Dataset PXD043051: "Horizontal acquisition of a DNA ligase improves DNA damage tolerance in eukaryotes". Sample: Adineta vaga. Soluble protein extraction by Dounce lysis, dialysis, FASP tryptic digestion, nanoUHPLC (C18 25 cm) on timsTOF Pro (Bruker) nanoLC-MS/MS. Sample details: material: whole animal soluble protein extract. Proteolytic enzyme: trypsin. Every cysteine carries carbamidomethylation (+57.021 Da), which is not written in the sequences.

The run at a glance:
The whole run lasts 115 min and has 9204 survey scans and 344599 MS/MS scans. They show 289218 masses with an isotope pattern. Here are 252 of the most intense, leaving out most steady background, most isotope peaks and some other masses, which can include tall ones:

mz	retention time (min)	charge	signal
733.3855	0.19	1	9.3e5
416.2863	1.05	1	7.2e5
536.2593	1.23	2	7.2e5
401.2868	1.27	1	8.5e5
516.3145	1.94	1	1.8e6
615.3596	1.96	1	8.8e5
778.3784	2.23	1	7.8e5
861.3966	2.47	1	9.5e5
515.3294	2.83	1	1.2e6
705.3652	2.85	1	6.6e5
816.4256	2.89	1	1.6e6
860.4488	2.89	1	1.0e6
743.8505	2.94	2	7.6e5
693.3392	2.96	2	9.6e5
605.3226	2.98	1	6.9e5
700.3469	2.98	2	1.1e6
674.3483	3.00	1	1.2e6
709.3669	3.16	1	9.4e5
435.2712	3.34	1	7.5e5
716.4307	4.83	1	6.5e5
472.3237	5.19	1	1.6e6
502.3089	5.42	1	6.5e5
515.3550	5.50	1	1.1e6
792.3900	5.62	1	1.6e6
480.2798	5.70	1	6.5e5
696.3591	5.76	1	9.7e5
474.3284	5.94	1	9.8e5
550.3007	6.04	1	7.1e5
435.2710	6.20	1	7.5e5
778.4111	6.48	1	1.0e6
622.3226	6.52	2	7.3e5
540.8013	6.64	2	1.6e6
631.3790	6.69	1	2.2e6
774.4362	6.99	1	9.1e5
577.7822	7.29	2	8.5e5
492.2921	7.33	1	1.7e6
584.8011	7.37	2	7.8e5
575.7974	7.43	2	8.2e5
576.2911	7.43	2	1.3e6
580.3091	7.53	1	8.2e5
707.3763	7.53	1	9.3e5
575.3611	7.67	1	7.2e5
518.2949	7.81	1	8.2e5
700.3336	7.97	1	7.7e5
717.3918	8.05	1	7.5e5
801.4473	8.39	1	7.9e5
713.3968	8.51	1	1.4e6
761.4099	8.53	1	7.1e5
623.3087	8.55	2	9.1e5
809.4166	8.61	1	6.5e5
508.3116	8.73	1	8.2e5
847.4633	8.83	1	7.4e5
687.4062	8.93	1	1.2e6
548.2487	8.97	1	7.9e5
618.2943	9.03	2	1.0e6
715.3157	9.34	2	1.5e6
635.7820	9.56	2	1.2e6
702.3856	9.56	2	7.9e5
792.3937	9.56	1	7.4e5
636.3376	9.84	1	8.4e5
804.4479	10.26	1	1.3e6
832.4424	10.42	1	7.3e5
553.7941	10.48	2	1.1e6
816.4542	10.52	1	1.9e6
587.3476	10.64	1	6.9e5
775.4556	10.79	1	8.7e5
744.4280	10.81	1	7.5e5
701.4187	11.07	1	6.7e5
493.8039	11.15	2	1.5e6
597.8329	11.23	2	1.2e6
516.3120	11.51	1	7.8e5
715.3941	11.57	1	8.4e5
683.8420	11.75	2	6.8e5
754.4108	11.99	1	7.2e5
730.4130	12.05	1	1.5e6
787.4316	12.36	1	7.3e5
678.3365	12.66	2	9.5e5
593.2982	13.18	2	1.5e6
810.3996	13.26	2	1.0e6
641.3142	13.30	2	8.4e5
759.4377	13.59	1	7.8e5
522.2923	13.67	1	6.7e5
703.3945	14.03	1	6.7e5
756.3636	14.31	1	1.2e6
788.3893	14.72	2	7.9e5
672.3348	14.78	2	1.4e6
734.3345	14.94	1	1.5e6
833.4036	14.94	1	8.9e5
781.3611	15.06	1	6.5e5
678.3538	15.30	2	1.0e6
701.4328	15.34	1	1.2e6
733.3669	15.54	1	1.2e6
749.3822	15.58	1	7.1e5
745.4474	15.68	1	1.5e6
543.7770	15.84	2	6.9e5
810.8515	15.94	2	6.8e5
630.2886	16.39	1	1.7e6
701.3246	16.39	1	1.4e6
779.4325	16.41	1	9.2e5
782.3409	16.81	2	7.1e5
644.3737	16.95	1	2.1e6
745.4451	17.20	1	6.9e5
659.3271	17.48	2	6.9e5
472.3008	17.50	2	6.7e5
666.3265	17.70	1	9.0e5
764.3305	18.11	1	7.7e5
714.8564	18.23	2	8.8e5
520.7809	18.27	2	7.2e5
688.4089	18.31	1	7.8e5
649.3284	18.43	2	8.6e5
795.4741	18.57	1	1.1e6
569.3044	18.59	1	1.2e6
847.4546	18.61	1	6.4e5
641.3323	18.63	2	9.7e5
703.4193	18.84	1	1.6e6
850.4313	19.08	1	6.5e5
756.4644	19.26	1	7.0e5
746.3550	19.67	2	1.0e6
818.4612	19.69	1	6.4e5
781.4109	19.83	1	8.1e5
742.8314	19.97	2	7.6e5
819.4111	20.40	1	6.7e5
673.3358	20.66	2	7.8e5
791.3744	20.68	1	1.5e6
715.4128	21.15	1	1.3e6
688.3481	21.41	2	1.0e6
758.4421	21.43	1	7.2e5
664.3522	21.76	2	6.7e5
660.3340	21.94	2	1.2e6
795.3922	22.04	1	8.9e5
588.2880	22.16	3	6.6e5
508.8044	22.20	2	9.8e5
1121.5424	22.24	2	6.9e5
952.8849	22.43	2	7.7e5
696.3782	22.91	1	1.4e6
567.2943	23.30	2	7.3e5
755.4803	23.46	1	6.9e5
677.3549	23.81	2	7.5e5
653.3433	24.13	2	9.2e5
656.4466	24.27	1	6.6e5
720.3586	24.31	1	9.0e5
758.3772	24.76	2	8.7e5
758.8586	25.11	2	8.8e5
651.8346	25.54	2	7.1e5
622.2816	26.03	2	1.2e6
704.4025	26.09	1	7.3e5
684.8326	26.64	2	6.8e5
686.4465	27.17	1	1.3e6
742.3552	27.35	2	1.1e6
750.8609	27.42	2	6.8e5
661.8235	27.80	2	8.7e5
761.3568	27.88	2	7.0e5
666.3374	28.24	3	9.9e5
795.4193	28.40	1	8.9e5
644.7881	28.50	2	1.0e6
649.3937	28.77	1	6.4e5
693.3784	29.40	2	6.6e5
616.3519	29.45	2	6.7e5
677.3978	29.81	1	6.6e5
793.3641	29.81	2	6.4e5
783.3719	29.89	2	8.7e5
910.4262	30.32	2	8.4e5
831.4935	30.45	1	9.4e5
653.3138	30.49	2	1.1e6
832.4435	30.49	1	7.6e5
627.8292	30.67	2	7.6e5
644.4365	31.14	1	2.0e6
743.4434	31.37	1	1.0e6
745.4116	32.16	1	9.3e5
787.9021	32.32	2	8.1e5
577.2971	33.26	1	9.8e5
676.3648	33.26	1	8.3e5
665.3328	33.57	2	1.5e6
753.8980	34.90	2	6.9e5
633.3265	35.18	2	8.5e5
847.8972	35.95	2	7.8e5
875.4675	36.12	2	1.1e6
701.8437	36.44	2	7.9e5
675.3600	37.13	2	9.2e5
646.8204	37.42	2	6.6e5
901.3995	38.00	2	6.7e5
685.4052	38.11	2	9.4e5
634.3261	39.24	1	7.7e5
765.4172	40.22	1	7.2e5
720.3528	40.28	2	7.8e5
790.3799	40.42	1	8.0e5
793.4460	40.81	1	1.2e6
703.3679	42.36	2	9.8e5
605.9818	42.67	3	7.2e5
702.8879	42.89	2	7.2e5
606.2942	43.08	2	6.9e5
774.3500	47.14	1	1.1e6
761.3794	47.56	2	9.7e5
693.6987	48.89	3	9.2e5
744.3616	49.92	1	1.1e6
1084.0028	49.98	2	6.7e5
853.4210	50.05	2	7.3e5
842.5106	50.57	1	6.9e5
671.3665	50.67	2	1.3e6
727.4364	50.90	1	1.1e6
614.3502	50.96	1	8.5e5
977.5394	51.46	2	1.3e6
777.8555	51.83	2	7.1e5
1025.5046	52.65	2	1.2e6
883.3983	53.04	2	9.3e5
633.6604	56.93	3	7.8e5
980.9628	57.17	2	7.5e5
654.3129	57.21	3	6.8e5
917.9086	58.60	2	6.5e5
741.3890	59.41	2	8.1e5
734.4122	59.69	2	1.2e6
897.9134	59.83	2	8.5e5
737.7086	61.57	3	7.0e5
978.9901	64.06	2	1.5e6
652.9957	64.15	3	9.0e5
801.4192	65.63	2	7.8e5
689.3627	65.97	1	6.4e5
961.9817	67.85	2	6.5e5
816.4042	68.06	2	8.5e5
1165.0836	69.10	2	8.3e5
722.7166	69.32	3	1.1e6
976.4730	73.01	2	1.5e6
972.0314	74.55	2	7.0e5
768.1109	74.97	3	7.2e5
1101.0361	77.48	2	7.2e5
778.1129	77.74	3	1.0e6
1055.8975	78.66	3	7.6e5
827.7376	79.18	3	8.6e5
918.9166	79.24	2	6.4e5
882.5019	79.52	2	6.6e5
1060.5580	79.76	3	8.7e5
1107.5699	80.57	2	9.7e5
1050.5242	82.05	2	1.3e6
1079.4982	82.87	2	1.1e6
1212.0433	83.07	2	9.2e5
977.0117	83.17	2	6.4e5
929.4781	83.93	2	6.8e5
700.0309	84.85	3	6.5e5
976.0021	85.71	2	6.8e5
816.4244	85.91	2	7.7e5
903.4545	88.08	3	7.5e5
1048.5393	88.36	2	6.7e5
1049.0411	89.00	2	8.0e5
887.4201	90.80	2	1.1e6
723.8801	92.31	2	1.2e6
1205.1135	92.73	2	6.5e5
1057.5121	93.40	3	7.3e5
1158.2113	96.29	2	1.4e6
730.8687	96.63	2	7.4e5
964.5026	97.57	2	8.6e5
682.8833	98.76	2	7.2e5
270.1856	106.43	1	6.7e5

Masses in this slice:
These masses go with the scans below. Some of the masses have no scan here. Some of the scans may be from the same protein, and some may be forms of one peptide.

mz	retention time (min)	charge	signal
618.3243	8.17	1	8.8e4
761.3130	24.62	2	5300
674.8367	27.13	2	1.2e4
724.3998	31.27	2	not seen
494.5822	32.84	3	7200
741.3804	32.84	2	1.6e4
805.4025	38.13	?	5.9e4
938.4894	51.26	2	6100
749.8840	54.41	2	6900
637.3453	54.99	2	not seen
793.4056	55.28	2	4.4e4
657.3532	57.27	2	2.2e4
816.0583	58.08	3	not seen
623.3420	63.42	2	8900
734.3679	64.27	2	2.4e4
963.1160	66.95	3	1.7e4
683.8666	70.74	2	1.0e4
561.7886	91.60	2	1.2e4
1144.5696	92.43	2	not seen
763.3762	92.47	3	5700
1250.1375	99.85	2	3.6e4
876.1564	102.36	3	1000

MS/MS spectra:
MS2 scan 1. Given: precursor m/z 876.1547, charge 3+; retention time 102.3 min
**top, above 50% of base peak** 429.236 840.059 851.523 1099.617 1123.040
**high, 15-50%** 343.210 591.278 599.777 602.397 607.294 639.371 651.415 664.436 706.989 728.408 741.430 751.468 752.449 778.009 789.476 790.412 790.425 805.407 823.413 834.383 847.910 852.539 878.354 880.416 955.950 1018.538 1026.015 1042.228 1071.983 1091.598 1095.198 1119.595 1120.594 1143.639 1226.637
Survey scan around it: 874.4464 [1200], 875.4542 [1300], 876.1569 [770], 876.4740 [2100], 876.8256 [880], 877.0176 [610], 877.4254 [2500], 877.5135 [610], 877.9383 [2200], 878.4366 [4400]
Call: DLLSPLLVIQTLSNNESTSLDLLK
How sure: very likely
Protein: a variant or close relative of Vacuolar protein sorting-associated protein 11 homolog (EDS130_LOCUS26049, A0A814X7L3, Adineta ricciae)
Identified fragments:
* 789.476 = y7
* 1119.595 = y10 +NES
* 1099.617 = y20++
* 429.236 = b4
* 639.371 = b6 +PL
* 752.449 = b7 +L
* 851.523 = b8 +V
* 823.413 = y15-NH3++
* 664.436 = int(PLLVIQ)
* 1120.594 = y10 isotope

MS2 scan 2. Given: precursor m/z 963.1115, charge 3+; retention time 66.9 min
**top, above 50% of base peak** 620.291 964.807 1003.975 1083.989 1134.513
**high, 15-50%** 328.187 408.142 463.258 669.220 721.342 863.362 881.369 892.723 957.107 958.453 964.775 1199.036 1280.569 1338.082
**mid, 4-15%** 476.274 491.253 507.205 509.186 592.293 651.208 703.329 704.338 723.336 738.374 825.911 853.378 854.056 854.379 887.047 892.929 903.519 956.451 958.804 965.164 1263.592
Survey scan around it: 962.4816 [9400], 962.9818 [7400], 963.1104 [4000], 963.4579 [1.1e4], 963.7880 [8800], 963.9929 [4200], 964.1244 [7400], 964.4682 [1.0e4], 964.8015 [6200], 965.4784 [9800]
Call: LVDYETCPQM(+15.99)DETCPEADKLDITK
How sure: very likely
Protein: Uncharacterized protein (XAT740_LOCUS37362, A0A815Q9P1, Adineta ricciae)
Identified fragments:
* 476.274 = y4
* 903.519 = y8
* 1003.975 = y17++
* 1083.989 = y18++ +C
* 1134.513 = y19++ +T
* 1199.036 = y20++ +E
* 1280.569 = y21++ +Y
* 1338.082 = y22++ +D
* 328.187 = b3 +LVD
* 491.253 = b4 +Y
* 620.291 = b5 +E
* 721.342 = b6 +T
* 881.369 = b7 +C
* 703.329 = b6-H2O
* 863.362 = b7-H2O
* 463.258 = a4
* 853.378 = a7
* 957.107 = precursor-H2O+++
* 408.142 = int(DYE)

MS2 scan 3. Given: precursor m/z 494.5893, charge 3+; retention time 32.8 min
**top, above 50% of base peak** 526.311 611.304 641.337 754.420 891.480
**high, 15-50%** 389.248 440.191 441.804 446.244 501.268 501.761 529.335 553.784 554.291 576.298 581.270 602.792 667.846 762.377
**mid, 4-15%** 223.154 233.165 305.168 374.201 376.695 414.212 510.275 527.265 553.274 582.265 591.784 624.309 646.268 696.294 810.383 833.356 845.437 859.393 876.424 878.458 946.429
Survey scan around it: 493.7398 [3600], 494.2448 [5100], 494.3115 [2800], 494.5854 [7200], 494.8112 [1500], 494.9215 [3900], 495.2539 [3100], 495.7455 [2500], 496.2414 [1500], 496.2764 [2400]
Call: FLDSQHIDHLTR
How sure: near certain
Protein: Vacuolar protein sorting-associated protein 11 homolog (EDS130_LOCUS26049, A0A814X7L3, Adineta ricciae)
Identified fragments:
* 389.248 = y3 +LTR
* 526.311 = y4 +H
* 641.337 = y5 +D
* 754.420 = y6 +I
* 891.480 = y7 +H
* 446.244 = y7++
* 510.275 = y8++ +Q
* 553.784 = y9++ +S
* 611.304 = y10++ +D
* 667.846 = y11++ +L
* 624.309 = y5-NH3
* 501.268 = y8-H2O++
* 501.761 = y8-NH3++
* 602.792 = y10-NH3++
* 233.165 = a2
* 554.291 = y9++ isotope

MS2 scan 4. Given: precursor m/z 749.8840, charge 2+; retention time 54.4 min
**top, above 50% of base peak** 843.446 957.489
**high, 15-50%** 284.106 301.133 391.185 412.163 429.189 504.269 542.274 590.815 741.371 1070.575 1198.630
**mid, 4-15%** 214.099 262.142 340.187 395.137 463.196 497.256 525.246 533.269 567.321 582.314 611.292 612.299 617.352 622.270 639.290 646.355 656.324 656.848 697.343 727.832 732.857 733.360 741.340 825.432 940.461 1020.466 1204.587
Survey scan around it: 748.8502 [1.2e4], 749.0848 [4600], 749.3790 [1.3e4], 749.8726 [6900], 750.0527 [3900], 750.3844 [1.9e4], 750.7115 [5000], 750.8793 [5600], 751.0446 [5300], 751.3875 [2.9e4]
Call: WNQINPELIEDK
How sure: near certain
Protein: SUI1 domain-containing protein (EDS130_LOCUS21741, A0A814RIK7, Adineta ricciae)
Identified fragments:
* 262.142 = y2 +DK
* 391.185 = y3 +E
* 504.269 = y4 +I
* 617.352 = y5 +L
* 843.446 = y7 +PE
* 957.489 = y8 +N
* 1070.575 = y9 +I
* 1198.630 = y10 +Q
* 656.848 = y11++ +N
* 301.133 = b2 +WN
* 429.189 = b3 +Q
* 542.274 = b4 +I
* 656.324 = b5 +N
* 825.432 = y7-H2O
* 940.461 = y8-NH3
* 590.815 = y10-H2O++
* 284.106 = b2-NH3
* 412.163 = b3-NH3
* 525.246 = b4-NH3
* 639.290 = b5-NH3
* 741.371 = precursor-NH3++
* 340.187 = int(PEL)
* 582.314 = int(PELIE)
* 697.343 = int(PELIED)

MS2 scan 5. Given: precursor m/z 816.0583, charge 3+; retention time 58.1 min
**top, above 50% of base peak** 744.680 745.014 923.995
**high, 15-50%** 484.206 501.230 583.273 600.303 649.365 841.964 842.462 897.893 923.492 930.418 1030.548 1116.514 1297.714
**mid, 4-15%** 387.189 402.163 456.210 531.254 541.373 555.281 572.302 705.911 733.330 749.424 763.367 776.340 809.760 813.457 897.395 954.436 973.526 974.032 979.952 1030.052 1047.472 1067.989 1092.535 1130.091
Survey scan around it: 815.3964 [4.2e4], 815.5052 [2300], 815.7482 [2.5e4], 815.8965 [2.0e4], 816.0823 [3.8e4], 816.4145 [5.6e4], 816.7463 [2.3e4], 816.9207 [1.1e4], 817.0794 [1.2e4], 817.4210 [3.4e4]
Call: TLPDLLNQMQASGNANDDKSGEK
How sure: toss-up
Protein: a variant or close relative of SUI1 domain-containing protein (EDS130_LOCUS21741, A0A814RIK7, Adineta ricciae), if the peptide is right
Identified fragments:
* 776.340 = y15++
* 897.395 = y17++ +NQ
* 1067.989 = y20++ +DLL
* 1116.514 = y21++ +P
* 744.680 = y21+++
* 749.424 = b7-H2O
* 745.014 = y21+++ isotope
* 897.893 = y17++ isotope
Probable second peptide in the scan: VSAENLYGQSVPLECEKPIIAK, 3+, precursor 815.76. Ions: b4 387.189, b5 501.230, y5 541.373, y11 1297.714

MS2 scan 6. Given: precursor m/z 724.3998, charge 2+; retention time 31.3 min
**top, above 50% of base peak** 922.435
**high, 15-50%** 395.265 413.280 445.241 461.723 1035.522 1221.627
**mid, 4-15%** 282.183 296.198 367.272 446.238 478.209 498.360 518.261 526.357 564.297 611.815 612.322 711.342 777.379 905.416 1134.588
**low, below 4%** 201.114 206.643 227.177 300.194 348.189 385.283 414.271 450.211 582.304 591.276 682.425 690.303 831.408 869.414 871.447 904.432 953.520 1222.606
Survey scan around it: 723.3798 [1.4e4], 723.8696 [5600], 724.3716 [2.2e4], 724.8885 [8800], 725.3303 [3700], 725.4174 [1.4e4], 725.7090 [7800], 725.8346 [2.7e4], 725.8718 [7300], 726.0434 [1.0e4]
Call: VISILPNEHPNSK
How sure: near certain
Protein: Vacuolar protein sorting-associated protein 11 homolog (EDS130_LOCUS26049, A0A814X7L3, Adineta ricciae)
Identified fragments:
* 348.189 = y3 +NSK
* 445.241 = y4 +P
* 582.304 = y5 +H
* 711.342 = y6 +E
* 922.435 = y8 +PN
* 461.723 = y8++
* 1035.522 = y9 +L
* 518.261 = y9++
* 300.194 = b3 +VIS
* 413.280 = b4 +I
* 526.357 = b5 +L
* 564.297 = y5-H2O
* 904.432 = y8-H2O
* 905.416 = y8-NH3
* 282.183 = b3-H2O
* 395.265 = b4-H2O
* 385.283 = a4
* 227.177 = int(IL)
* 478.209 = int(PNEH)

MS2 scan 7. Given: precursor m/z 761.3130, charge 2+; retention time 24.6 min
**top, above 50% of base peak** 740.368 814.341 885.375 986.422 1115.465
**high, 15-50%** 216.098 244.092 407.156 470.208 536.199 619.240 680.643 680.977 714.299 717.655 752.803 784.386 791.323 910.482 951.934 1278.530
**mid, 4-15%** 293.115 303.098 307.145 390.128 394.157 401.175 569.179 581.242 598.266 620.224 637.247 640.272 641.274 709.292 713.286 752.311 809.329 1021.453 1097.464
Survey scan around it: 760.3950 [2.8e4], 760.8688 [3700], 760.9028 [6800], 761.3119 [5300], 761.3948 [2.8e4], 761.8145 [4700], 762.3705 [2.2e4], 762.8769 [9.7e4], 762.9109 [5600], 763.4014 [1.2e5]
Call: NEYETATDQYCK
How sure: near certain
Protein: Vacuolar protein sorting-associated protein 11 homolog (EDS130_LOCUS26049, A0A814X7L3, Adineta ricciae)
Identified fragments:
* 307.145 = y2 +CK
* 470.208 = y3 +Y
* 598.266 = y4 +Q
* 713.286 = y5 +D
* 814.341 = y6 +T
* 885.375 = y7 +A
* 986.422 = y8 +T
* 1115.465 = y9 +E
* 1278.530 = y10 +Y
* 244.092 = b2 +NE
* 407.156 = b3 +Y
* 536.199 = b4 +E
* 637.247 = b5 +T
* 809.329 = b7 +AT
* 581.242 = y4-NH3
* 1097.464 = y9-H2O
* 390.128 = b3-NH3
* 619.240 = b5-H2O
* 620.224 = b5-NH3
* 791.323 = b7-H2O
* 216.098 = a2
* 752.311 = precursor-H2O++
* 752.803 = precursor-NH3++
* 293.115 = int(EY)

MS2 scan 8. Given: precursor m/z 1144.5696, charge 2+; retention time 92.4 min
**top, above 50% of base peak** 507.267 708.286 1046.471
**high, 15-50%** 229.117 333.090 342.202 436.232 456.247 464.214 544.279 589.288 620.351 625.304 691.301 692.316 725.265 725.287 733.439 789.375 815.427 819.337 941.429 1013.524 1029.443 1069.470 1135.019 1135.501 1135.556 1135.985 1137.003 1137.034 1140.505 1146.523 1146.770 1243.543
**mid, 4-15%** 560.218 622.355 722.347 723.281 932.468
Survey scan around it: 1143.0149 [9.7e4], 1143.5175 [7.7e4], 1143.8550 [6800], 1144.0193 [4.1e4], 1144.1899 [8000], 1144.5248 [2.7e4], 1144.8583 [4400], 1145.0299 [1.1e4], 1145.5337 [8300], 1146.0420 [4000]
Call: KYGDEDPQLWIQALSYFSK
How sure: very likely
Protein: Vacuolar protein sorting-associated protein 11 homolog (EDS130_LOCUS26049, A0A814X7L3, Adineta ricciae)
Identified fragments:
* 544.279 = y4
* 815.427 = y7 +ALS
* 464.214 = b4
* 708.286 = b6 +ED
* 1046.471 = b9 +PQL
* 1029.443 = b9-NH3
* 1135.556 = precursor-H2O++

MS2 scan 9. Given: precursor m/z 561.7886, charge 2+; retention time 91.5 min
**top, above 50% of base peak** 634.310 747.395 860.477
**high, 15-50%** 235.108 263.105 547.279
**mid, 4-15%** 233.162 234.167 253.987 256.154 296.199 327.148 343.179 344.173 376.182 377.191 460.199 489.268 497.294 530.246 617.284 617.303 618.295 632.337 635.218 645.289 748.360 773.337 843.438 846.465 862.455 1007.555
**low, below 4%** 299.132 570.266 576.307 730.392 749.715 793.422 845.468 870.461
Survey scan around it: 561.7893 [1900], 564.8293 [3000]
Call: DFLLSWWR
How sure: very likely
Protein: glycogenin glucosyltransferase (OKA104_LOCUS25510, A0A814W008, Adineta steineri)
Identified fragments:
* 547.279 = y3 +WWR
* 634.310 = y4 +S
* 747.395 = y5 +L
* 860.477 = y6 +L
* 1007.555 = y7 +F
* 263.105 = b2 +DF
* 376.182 = b3 +L
* 489.268 = b4 +L
* 576.307 = b5 +S
* 344.173 = y2-NH3
* 530.246 = y3-NH3
* 617.284 = y4-NH3
* 843.438 = y6-NH3
* 235.108 = a2
* 460.199 = int(SWW)

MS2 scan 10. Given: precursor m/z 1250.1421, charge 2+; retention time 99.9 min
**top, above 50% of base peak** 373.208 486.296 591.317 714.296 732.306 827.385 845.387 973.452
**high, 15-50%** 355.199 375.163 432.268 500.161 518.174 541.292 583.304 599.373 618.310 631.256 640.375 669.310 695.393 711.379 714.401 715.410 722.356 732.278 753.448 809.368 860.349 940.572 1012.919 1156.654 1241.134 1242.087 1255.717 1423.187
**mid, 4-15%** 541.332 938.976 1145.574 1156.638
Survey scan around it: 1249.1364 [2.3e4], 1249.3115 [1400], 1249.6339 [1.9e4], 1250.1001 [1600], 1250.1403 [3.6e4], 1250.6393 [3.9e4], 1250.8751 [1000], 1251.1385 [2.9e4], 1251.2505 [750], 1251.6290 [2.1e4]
Call: SADDELTIQGDVVSELIDLLPEK
How sure: near certain
Protein: SUI1 domain-containing protein (EDS130_LOCUS21741, A0A814RIK7, Adineta ricciae)
Identified fragments:
* 373.208 = y3 +PEK
* 486.296 = y4 +L
* 599.373 = y5 +L
* 714.401 = y6 +D
* 940.572 = y8 +LI
* 1156.638 = y10 +SE
* 1255.717 = y11 +V
* 518.174 = b5
* 631.256 = b6 +L
* 732.306 = b7 +T
* 845.387 = b8 +I
* 973.452 = b9 +Q
* 355.199 = y3-H2O
* 500.161 = b5-H2O
* 714.296 = b7-H2O
* 827.385 = b8-H2O
* 1241.134 = precursor-H2O++

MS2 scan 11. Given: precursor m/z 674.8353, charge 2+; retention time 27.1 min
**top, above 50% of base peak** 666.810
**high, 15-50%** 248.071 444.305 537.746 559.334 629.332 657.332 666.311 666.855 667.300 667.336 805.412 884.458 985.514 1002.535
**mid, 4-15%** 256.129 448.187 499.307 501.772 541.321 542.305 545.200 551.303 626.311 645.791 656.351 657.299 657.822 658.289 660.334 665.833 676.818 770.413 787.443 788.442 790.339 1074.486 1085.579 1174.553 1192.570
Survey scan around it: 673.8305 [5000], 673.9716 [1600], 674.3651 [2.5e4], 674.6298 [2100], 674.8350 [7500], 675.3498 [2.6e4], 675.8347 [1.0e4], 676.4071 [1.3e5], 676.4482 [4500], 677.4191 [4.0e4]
Call: SCVTNLDDIRR
How sure: near certain
Protein: Adenosine deaminase domain-containing protein (QVE165_LOCUS41633, A0A815R3Z2, Adineta steineri)
Identified fragments:
* 444.305 = y3 +IRR
* 559.334 = y4 +D
* 787.443 = y6 +LD
* 1002.535 = y8 +TN
* 501.772 = y8++
* 551.303 = y9++ +V
* 248.071 = b2 +SC
* 448.187 = b4 +VT
* 790.339 = b7 +NLD
* 1174.553 = b10 +DIR
* 541.321 = y4-H2O
* 542.305 = y4-NH3
* 656.351 = y5-H2O
* 657.332 = y5-NH3
* 770.413 = y6-NH3
* 884.458 = y7-NH3
* 985.514 = y8-NH3
* 545.200 = b5-NH3
* 657.299 = b6-H2O
* 658.289 = b6-NH3
* 665.833 = precursor-H2O++

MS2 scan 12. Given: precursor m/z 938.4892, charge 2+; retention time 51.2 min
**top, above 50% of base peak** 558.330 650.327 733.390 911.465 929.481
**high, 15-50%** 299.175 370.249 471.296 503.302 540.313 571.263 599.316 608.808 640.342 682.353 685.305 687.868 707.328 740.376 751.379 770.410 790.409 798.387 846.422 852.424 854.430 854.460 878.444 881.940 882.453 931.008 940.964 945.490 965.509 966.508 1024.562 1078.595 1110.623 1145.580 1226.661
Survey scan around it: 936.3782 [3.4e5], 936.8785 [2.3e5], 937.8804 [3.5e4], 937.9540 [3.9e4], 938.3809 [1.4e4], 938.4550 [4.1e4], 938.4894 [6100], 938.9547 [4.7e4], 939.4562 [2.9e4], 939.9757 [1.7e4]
Call: LANVDHTTLLLNCYTK
How sure: near certain
Protein: Vacuolar protein sorting-associated protein 11 homolog (EDS130_LOCUS26049, A0A814X7L3, Adineta ricciae)
Identified fragments:
* 571.263 = y4
* 685.305 = y5 +N
* 798.387 = y6 +L
* 911.465 = y7 +L
* 1024.562 = y8 +L
* 1226.661 = y10 +TT
* 682.353 = y11++ +H
* 846.422 = y14++ +NVD
* 881.940 = y15++ +A
* 299.175 = b3 +LAN
* 650.327 = b6 +VDH
* 751.379 = b7 +T
* 852.424 = b8 +T
* 965.509 = b9 +L
* 1078.595 = b10 +L
* 733.390 = b13++ +LNC
* 929.481 = precursor-H2O++
* 966.508 = b9 isotope

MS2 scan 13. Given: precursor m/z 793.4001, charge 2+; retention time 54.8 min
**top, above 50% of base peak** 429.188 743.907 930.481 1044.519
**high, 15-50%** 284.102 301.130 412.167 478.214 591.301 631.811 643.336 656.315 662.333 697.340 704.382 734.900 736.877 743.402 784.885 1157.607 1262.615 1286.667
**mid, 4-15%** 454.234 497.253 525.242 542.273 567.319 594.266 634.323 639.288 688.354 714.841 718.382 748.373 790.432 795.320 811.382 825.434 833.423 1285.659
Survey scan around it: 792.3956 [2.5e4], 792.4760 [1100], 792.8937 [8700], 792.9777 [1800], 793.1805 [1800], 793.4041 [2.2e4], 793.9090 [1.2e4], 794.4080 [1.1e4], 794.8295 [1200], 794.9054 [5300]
Relative to scan 4, the neutral mass is about 87.03 Da heavier. Shared peaks include scan 4's b2, b3, b4 and b5. Shifted by that mass: scan 4's y3 to 478.214 (y4 here), y4 to 591.301 (y5 here), y5 to 704.382 (y6 here), y7 to 930.481 (y8 here), y8 to 1044.519 (y9 here).
Call: WNQINPELIEDKS
How sure: near certain
Protein: SUI1 domain-containing protein (EDS130_LOCUS21741, A0A814RIK7, Adineta ricciae)
Identified fragments:
* 478.214 = y4
* 591.301 = y5 +I
* 704.382 = y6 +L
* 833.423 = y7 +E
* 930.481 = y8 +P
* 1044.519 = y9 +N
* 1157.607 = y10 +I
* 1285.659 = y11 +Q
* 643.336 = y11++
* 301.130 = b2 +WN
* 429.188 = b3 +Q
* 542.273 = b4 +I
* 656.315 = b5 +N
* 284.102 = b2-NH3
* 412.167 = b3-NH3
* 525.242 = b4-NH3
* 639.288 = b5-NH3
* 784.885 = precursor-NH3++
* 697.340 = int(PELIED)
* 1286.667 = y11 isotope

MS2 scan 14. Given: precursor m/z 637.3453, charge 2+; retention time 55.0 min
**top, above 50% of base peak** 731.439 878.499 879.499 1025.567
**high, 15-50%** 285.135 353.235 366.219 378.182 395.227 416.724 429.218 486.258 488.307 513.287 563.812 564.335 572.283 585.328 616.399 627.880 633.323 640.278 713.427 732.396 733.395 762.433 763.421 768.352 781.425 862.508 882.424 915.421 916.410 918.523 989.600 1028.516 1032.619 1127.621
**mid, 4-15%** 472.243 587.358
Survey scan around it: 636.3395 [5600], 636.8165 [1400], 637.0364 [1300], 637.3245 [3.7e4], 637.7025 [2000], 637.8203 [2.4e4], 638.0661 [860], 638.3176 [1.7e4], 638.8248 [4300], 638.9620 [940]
Call: FTFFDKEIVK
How sure: near certain
Protein: Vacuolar protein sorting-associated protein 11 homolog (EDS130_LOCUS26049, A0A814X7L3, Adineta ricciae)
Identified fragments:
* 488.307 = y4
* 616.399 = y5 +K
* 731.439 = y6 +D
* 366.219 = y6++
* 878.499 = y7 +F
* 1025.567 = y8 +F
* 513.287 = y8++
* 563.812 = y9++ +T
* 915.421 = b7
* 1028.516 = b8 +I
* 713.427 = y6-H2O
* 378.182 = b3-H2O
* 640.278 = b5-H2O
* 486.258 = int(DKEI)

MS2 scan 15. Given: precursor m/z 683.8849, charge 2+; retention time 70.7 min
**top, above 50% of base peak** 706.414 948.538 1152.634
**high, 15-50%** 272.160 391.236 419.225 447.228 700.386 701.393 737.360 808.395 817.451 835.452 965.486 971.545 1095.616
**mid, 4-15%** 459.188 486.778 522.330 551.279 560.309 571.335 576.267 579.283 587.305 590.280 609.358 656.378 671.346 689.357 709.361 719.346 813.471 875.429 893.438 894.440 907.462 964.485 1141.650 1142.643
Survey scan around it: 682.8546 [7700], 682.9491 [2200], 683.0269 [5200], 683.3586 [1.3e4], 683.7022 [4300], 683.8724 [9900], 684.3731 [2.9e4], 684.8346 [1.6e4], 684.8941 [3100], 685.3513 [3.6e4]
Call: TIGFLEPSYVIK
How sure: near certain
Protein: Vacuolar protein sorting-associated protein 11 homolog (EDS130_LOCUS26049, A0A814X7L3, Adineta ricciae)
Identified fragments:
* 522.330 = y4
* 609.358 = y5 +S
* 706.414 = y6 +P
* 835.452 = y7 +E
* 948.538 = y8 +L
* 1095.616 = y9 +F
* 1152.634 = y10 +G
* 272.160 = b3 +TIG
* 419.225 = b4 +F
* 817.451 = y7-H2O
* 391.236 = a4
* 560.309 = int(PSYVI)

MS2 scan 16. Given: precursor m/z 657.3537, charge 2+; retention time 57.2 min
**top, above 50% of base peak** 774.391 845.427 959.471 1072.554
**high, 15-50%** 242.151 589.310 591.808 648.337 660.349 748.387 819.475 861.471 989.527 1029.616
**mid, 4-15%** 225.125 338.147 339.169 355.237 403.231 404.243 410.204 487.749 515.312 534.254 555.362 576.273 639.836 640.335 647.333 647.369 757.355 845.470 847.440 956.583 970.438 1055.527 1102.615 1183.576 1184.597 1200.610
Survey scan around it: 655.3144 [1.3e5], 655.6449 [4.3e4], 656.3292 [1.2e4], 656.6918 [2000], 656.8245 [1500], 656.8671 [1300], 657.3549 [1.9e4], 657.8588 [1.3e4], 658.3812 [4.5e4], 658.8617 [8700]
Call: IQLNANAWIDR
How sure: near certain
Protein: Uncharacterized protein (XAT740_LOCUS37362, A0A815Q9P1, Adineta ricciae)
Identified fragments:
* 403.231 = y3 +IDR
* 589.310 = y4 +W
* 660.349 = y5 +A
* 774.391 = y6 +N
* 845.427 = y7 +A
* 959.471 = y8 +N
* 1072.554 = y9 +L
* 1200.610 = y10 +Q
* 242.151 = b2 +IQ
* 355.237 = b3 +L
* 1055.527 = y9-NH3
* 591.808 = y10-H2O++
* 225.125 = b2-NH3

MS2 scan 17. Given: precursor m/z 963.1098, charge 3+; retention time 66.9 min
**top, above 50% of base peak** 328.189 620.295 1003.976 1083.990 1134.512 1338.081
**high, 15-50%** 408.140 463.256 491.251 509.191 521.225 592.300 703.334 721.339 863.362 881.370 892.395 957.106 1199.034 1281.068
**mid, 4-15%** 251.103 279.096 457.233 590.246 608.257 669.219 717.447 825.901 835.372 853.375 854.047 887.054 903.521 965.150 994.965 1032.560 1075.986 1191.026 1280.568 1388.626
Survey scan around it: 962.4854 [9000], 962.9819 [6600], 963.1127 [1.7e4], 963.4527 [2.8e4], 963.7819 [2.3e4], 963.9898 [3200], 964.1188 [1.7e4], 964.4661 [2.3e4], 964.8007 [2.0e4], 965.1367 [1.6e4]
The same precursor as scan 2 and at about the same time. The peaks in common include that scan's b7, y8, y17++, y18++, y19++, y20++, y21++ and y22++.
Call: LVDYETCPQM(+15.99)DETCPEADKLDITK
How sure: very likely
Protein: Uncharacterized protein (XAT740_LOCUS37362, A0A815Q9P1, Adineta ricciae)
Identified fragments:
* 717.447 = y6
* 903.521 = y8 +AD
* 1032.560 = y9 +E
* 1003.976 = y17++
* 1083.990 = y18++ +C
* 1134.512 = y19++ +T
* 1199.034 = y20++ +E
* 1280.568 = y21++ +Y
* 1338.081 = y22++ +D
* 328.189 = b3 +LVD
* 491.251 = b4 +Y
* 620.295 = b5 +E
* 721.339 = b6 +T
* 881.370 = b7 +C
* 994.965 = y17-H2O++
* 703.334 = b6-H2O
* 863.362 = b7-H2O
* 463.256 = a4
* 592.300 = a5
* 957.106 = precursor-H2O+++
* 408.140 = int(DYE)
* 509.191 = int(DYET)

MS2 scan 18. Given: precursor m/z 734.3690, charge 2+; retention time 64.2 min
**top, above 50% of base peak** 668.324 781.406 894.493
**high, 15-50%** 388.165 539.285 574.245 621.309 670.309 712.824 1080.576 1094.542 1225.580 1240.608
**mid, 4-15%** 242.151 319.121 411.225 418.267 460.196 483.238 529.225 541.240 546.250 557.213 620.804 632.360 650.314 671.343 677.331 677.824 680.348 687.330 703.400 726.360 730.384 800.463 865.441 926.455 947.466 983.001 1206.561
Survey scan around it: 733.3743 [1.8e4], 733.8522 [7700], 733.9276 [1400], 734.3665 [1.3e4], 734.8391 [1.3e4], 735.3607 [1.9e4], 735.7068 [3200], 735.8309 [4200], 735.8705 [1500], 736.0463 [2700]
Call: INCWLLEQYTK
How sure: near certain
Protein: glycogenin glucosyltransferase (OKA104_LOCUS25510, A0A814W008, Adineta steineri)
Identified fragments:
* 411.225 = y3 +YTK
* 539.285 = y4 +Q
* 668.324 = y5 +E
* 781.406 = y6 +L
* 894.493 = y7 +L
* 1080.576 = y8 +W
* 1240.608 = y9 +C
* 620.804 = y9++
* 677.824 = y10++ +N
* 388.165 = b3 +INC
* 574.245 = b4 +W
* 687.330 = b5 +L
* 650.314 = y5-H2O
* 557.213 = b4-NH3
* 670.309 = b5-NH3
* 546.250 = a4

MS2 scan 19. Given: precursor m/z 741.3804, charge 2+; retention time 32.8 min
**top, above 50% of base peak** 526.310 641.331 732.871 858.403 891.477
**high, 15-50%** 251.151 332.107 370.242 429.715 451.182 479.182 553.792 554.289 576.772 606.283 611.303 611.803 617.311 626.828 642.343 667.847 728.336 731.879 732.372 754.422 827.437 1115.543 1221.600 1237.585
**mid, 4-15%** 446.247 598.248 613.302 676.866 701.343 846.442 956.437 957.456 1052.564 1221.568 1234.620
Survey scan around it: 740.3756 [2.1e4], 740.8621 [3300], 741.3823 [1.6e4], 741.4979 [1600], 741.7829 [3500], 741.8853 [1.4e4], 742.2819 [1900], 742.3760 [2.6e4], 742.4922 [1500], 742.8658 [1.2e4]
Same neutral mass as scan 3, at another charge and at about the same time. The peaks in common include scan 3's y4, y5, y6, y7, y7++, y9++, y10++ and y11++.
Call: FLDSQHIDHLTR
How sure: near certain
Protein: Vacuolar protein sorting-associated protein 11 homolog (EDS130_LOCUS26049, A0A814X7L3, Adineta ricciae)
Identified fragments:
* 526.310 = y4
* 641.331 = y5 +D
* 754.422 = y6 +I
* 891.477 = y7 +H
* 446.247 = y7++
* 553.792 = y9++ +SQ
* 1221.600 = y10 +D
* 611.303 = y10++
* 667.847 = y11++ +L
* 728.336 = b6
* 956.437 = b8 +ID
* 732.372 = precursor-H2O++
* 732.871 = precursor-NH3++
* 251.151 = int(HI)
* 611.803 = y10++ isotope

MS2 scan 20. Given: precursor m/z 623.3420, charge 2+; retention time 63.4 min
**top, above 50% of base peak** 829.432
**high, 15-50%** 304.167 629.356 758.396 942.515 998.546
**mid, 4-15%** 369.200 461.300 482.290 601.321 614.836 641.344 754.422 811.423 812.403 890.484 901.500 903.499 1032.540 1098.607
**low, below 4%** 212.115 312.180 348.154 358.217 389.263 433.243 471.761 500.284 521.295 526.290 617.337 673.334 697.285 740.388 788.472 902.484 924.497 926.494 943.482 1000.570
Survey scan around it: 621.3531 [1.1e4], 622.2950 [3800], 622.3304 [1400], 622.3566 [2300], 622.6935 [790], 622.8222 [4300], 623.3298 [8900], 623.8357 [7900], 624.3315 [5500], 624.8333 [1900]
Call: FGVIAEFLGHR
How sure: near certain
Protein: Vacuolar protein sorting-associated protein 11 homolog (EDS130_LOCUS26049, A0A814X7L3, Adineta ricciae)
Identified fragments:
* 312.180 = y2 +HR
* 369.200 = y3 +G
* 482.290 = y4 +L
* 629.356 = y5 +F
* 758.396 = y6 +E
* 829.432 = y7 +A
* 942.515 = y8 +I
* 471.761 = y8++
* 521.295 = y9++ +V
* 1098.607 = y10 +G
* 304.167 = b3 +FGV
* 617.337 = b6 +IAE
* 740.388 = y6-H2O
* 811.423 = y7-H2O
* 812.403 = y7-NH3
* 924.497 = y8-H2O
* 614.836 = precursor-NH3++
* 348.154 = int(AEF)

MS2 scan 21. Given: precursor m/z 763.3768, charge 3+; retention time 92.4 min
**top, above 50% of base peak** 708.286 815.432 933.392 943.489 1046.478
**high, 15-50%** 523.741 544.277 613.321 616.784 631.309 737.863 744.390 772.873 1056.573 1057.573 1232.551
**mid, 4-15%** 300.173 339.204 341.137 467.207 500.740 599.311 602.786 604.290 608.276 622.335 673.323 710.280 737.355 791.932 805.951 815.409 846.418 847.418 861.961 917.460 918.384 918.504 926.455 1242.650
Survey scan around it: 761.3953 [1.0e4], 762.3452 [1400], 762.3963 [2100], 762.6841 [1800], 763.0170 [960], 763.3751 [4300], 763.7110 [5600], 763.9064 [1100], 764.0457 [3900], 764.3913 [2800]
Same neutral mass as scan 8, in a different charge state and at about the same time. Shared peaks include scan 8's b6, b9, y4 and y7.
Call: KYGDEDPQLWIQALSYFSK
How sure: near certain
Protein: Vacuolar protein sorting-associated protein 11 homolog (EDS130_LOCUS26049, A0A814X7L3, Adineta ricciae)
Identified fragments:
* 544.277 = y4
* 631.309 = y5 +S
* 744.390 = y6 +L
* 815.432 = y7 +A
* 943.489 = y8 +Q
* 1056.573 = y9 +I
* 1242.650 = y10 +W
* 708.286 = b6
* 933.392 = b8 +PQ
* 467.207 = b8++
* 1046.478 = b9 +L
* 523.741 = b9++
* 1232.551 = b10 +W
* 616.784 = b10++
* 673.323 = b11++ +I
* 737.355 = b12++ +Q
* 772.873 = b13++ +A
* 926.455 = y8-NH3
* 613.321 = y10-NH3++
* 608.276 = b10-NH3++
* 300.173 = int(LW)
* 339.204 = int(PQL)
* 737.863 = b12++ isotope
* 1057.573 = y9 isotope

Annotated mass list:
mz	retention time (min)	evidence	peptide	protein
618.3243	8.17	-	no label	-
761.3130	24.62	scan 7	NEYETATDQYCK	Vacuolar protein sorting-associated protein 11 homolog (A0A814X7L3)
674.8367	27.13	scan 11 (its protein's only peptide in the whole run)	SCVTNLDDIRR	Adenosine deaminase domain-containing protein (A0A815R3Z2) (rests on one peptide)
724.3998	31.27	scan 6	VISILPNEHPNSK	Vacuolar protein sorting-associated protein 11 homolog (A0A814X7L3)
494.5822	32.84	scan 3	FLDSQHIDHLTR	Vacuolar protein sorting-associated protein 11 homolog (A0A814X7L3)
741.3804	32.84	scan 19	FLDSQHIDHLTR	Vacuolar protein sorting-associated protein 11 homolog (A0A814X7L3)
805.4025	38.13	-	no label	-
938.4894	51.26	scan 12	LANVDHTTLLLNCYTK	Vacuolar protein sorting-associated protein 11 homolog (A0A814X7L3)
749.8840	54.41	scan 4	WNQINPELIEDK	SUI1 domain-containing protein (A0A814RIK7)
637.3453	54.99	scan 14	FTFFDKEIVK	Vacuolar protein sorting-associated protein 11 homolog (A0A814X7L3)
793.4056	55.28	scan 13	WNQINPELIEDKS	SUI1 domain-containing protein (A0A814RIK7)
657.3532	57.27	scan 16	IQLNANAWIDR	Uncharacterized protein (A0A815Q9P1)
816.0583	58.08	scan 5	TLPDLLNQMQASGNANDDKSGEK (uncertain)	a variant or close relative of SUI1 domain-containing protein (A0A814RIK7), if the peptide is right
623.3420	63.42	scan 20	FGVIAEFLGHR	Vacuolar protein sorting-associated protein 11 homolog (A0A814X7L3)
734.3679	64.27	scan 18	INCWLLEQYTK	glycogenin glucosyltransferase (A0A814W008)
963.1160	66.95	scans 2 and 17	LVDYETCPQM(+15.99)DETCPEADKLDITK	Uncharacterized protein (A0A815Q9P1)
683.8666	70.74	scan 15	TIGFLEPSYVIK	Vacuolar protein sorting-associated protein 11 homolog (A0A814X7L3)
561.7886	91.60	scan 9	DFLLSWWR	glycogenin glucosyltransferase (A0A814W008)
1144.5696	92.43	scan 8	KYGDEDPQLWIQALSYFSK	Vacuolar protein sorting-associated protein 11 homolog (A0A814X7L3)
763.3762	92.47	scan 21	KYGDEDPQLWIQALSYFSK	Vacuolar protein sorting-associated protein 11 homolog (A0A814X7L3)
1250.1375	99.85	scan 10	SADDELTIQGDVVSELIDLLPEK	SUI1 domain-containing protein (A0A814RIK7)
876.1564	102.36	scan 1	DLLSPLLVIQTLSNNESTSLDLLK	a variant or close relative of Vacuolar protein sorting-associated protein 11 homolog (A0A814X7L3)

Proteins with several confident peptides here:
- Scans 1, 3, 6, 7, 8, 12, 14, 15, 19, 20 and 21: 9 peptides of Vacuolar protein sorting-associated protein 11 homolog (EDS130_LOCUS26049, A0A814X7L3, Adineta ricciae) or of its close relatives.
- Scans 2, 16 and 17: 2 peptides of Uncharacterized protein (XAT740_LOCUS37362, A0A815Q9P1, Adineta ricciae). These scans cover residues 333-356 and 413-423 of its 537 residues.
- Scans 4, 10 and 13: 3 peptides of SUI1 domain-containing protein (EDS130_LOCUS21741, A0A814RIK7, Adineta ricciae). These scans cover residues 203-238 of its 238 residues. Scan 5 may belong here too.
- Scans 9 and 18: 2 peptides of glycogenin glucosyltransferase (OKA104_LOCUS25510, A0A814W008, Adineta steineri). These scans cover residues 87-97 and 245-252 of its 646 residues.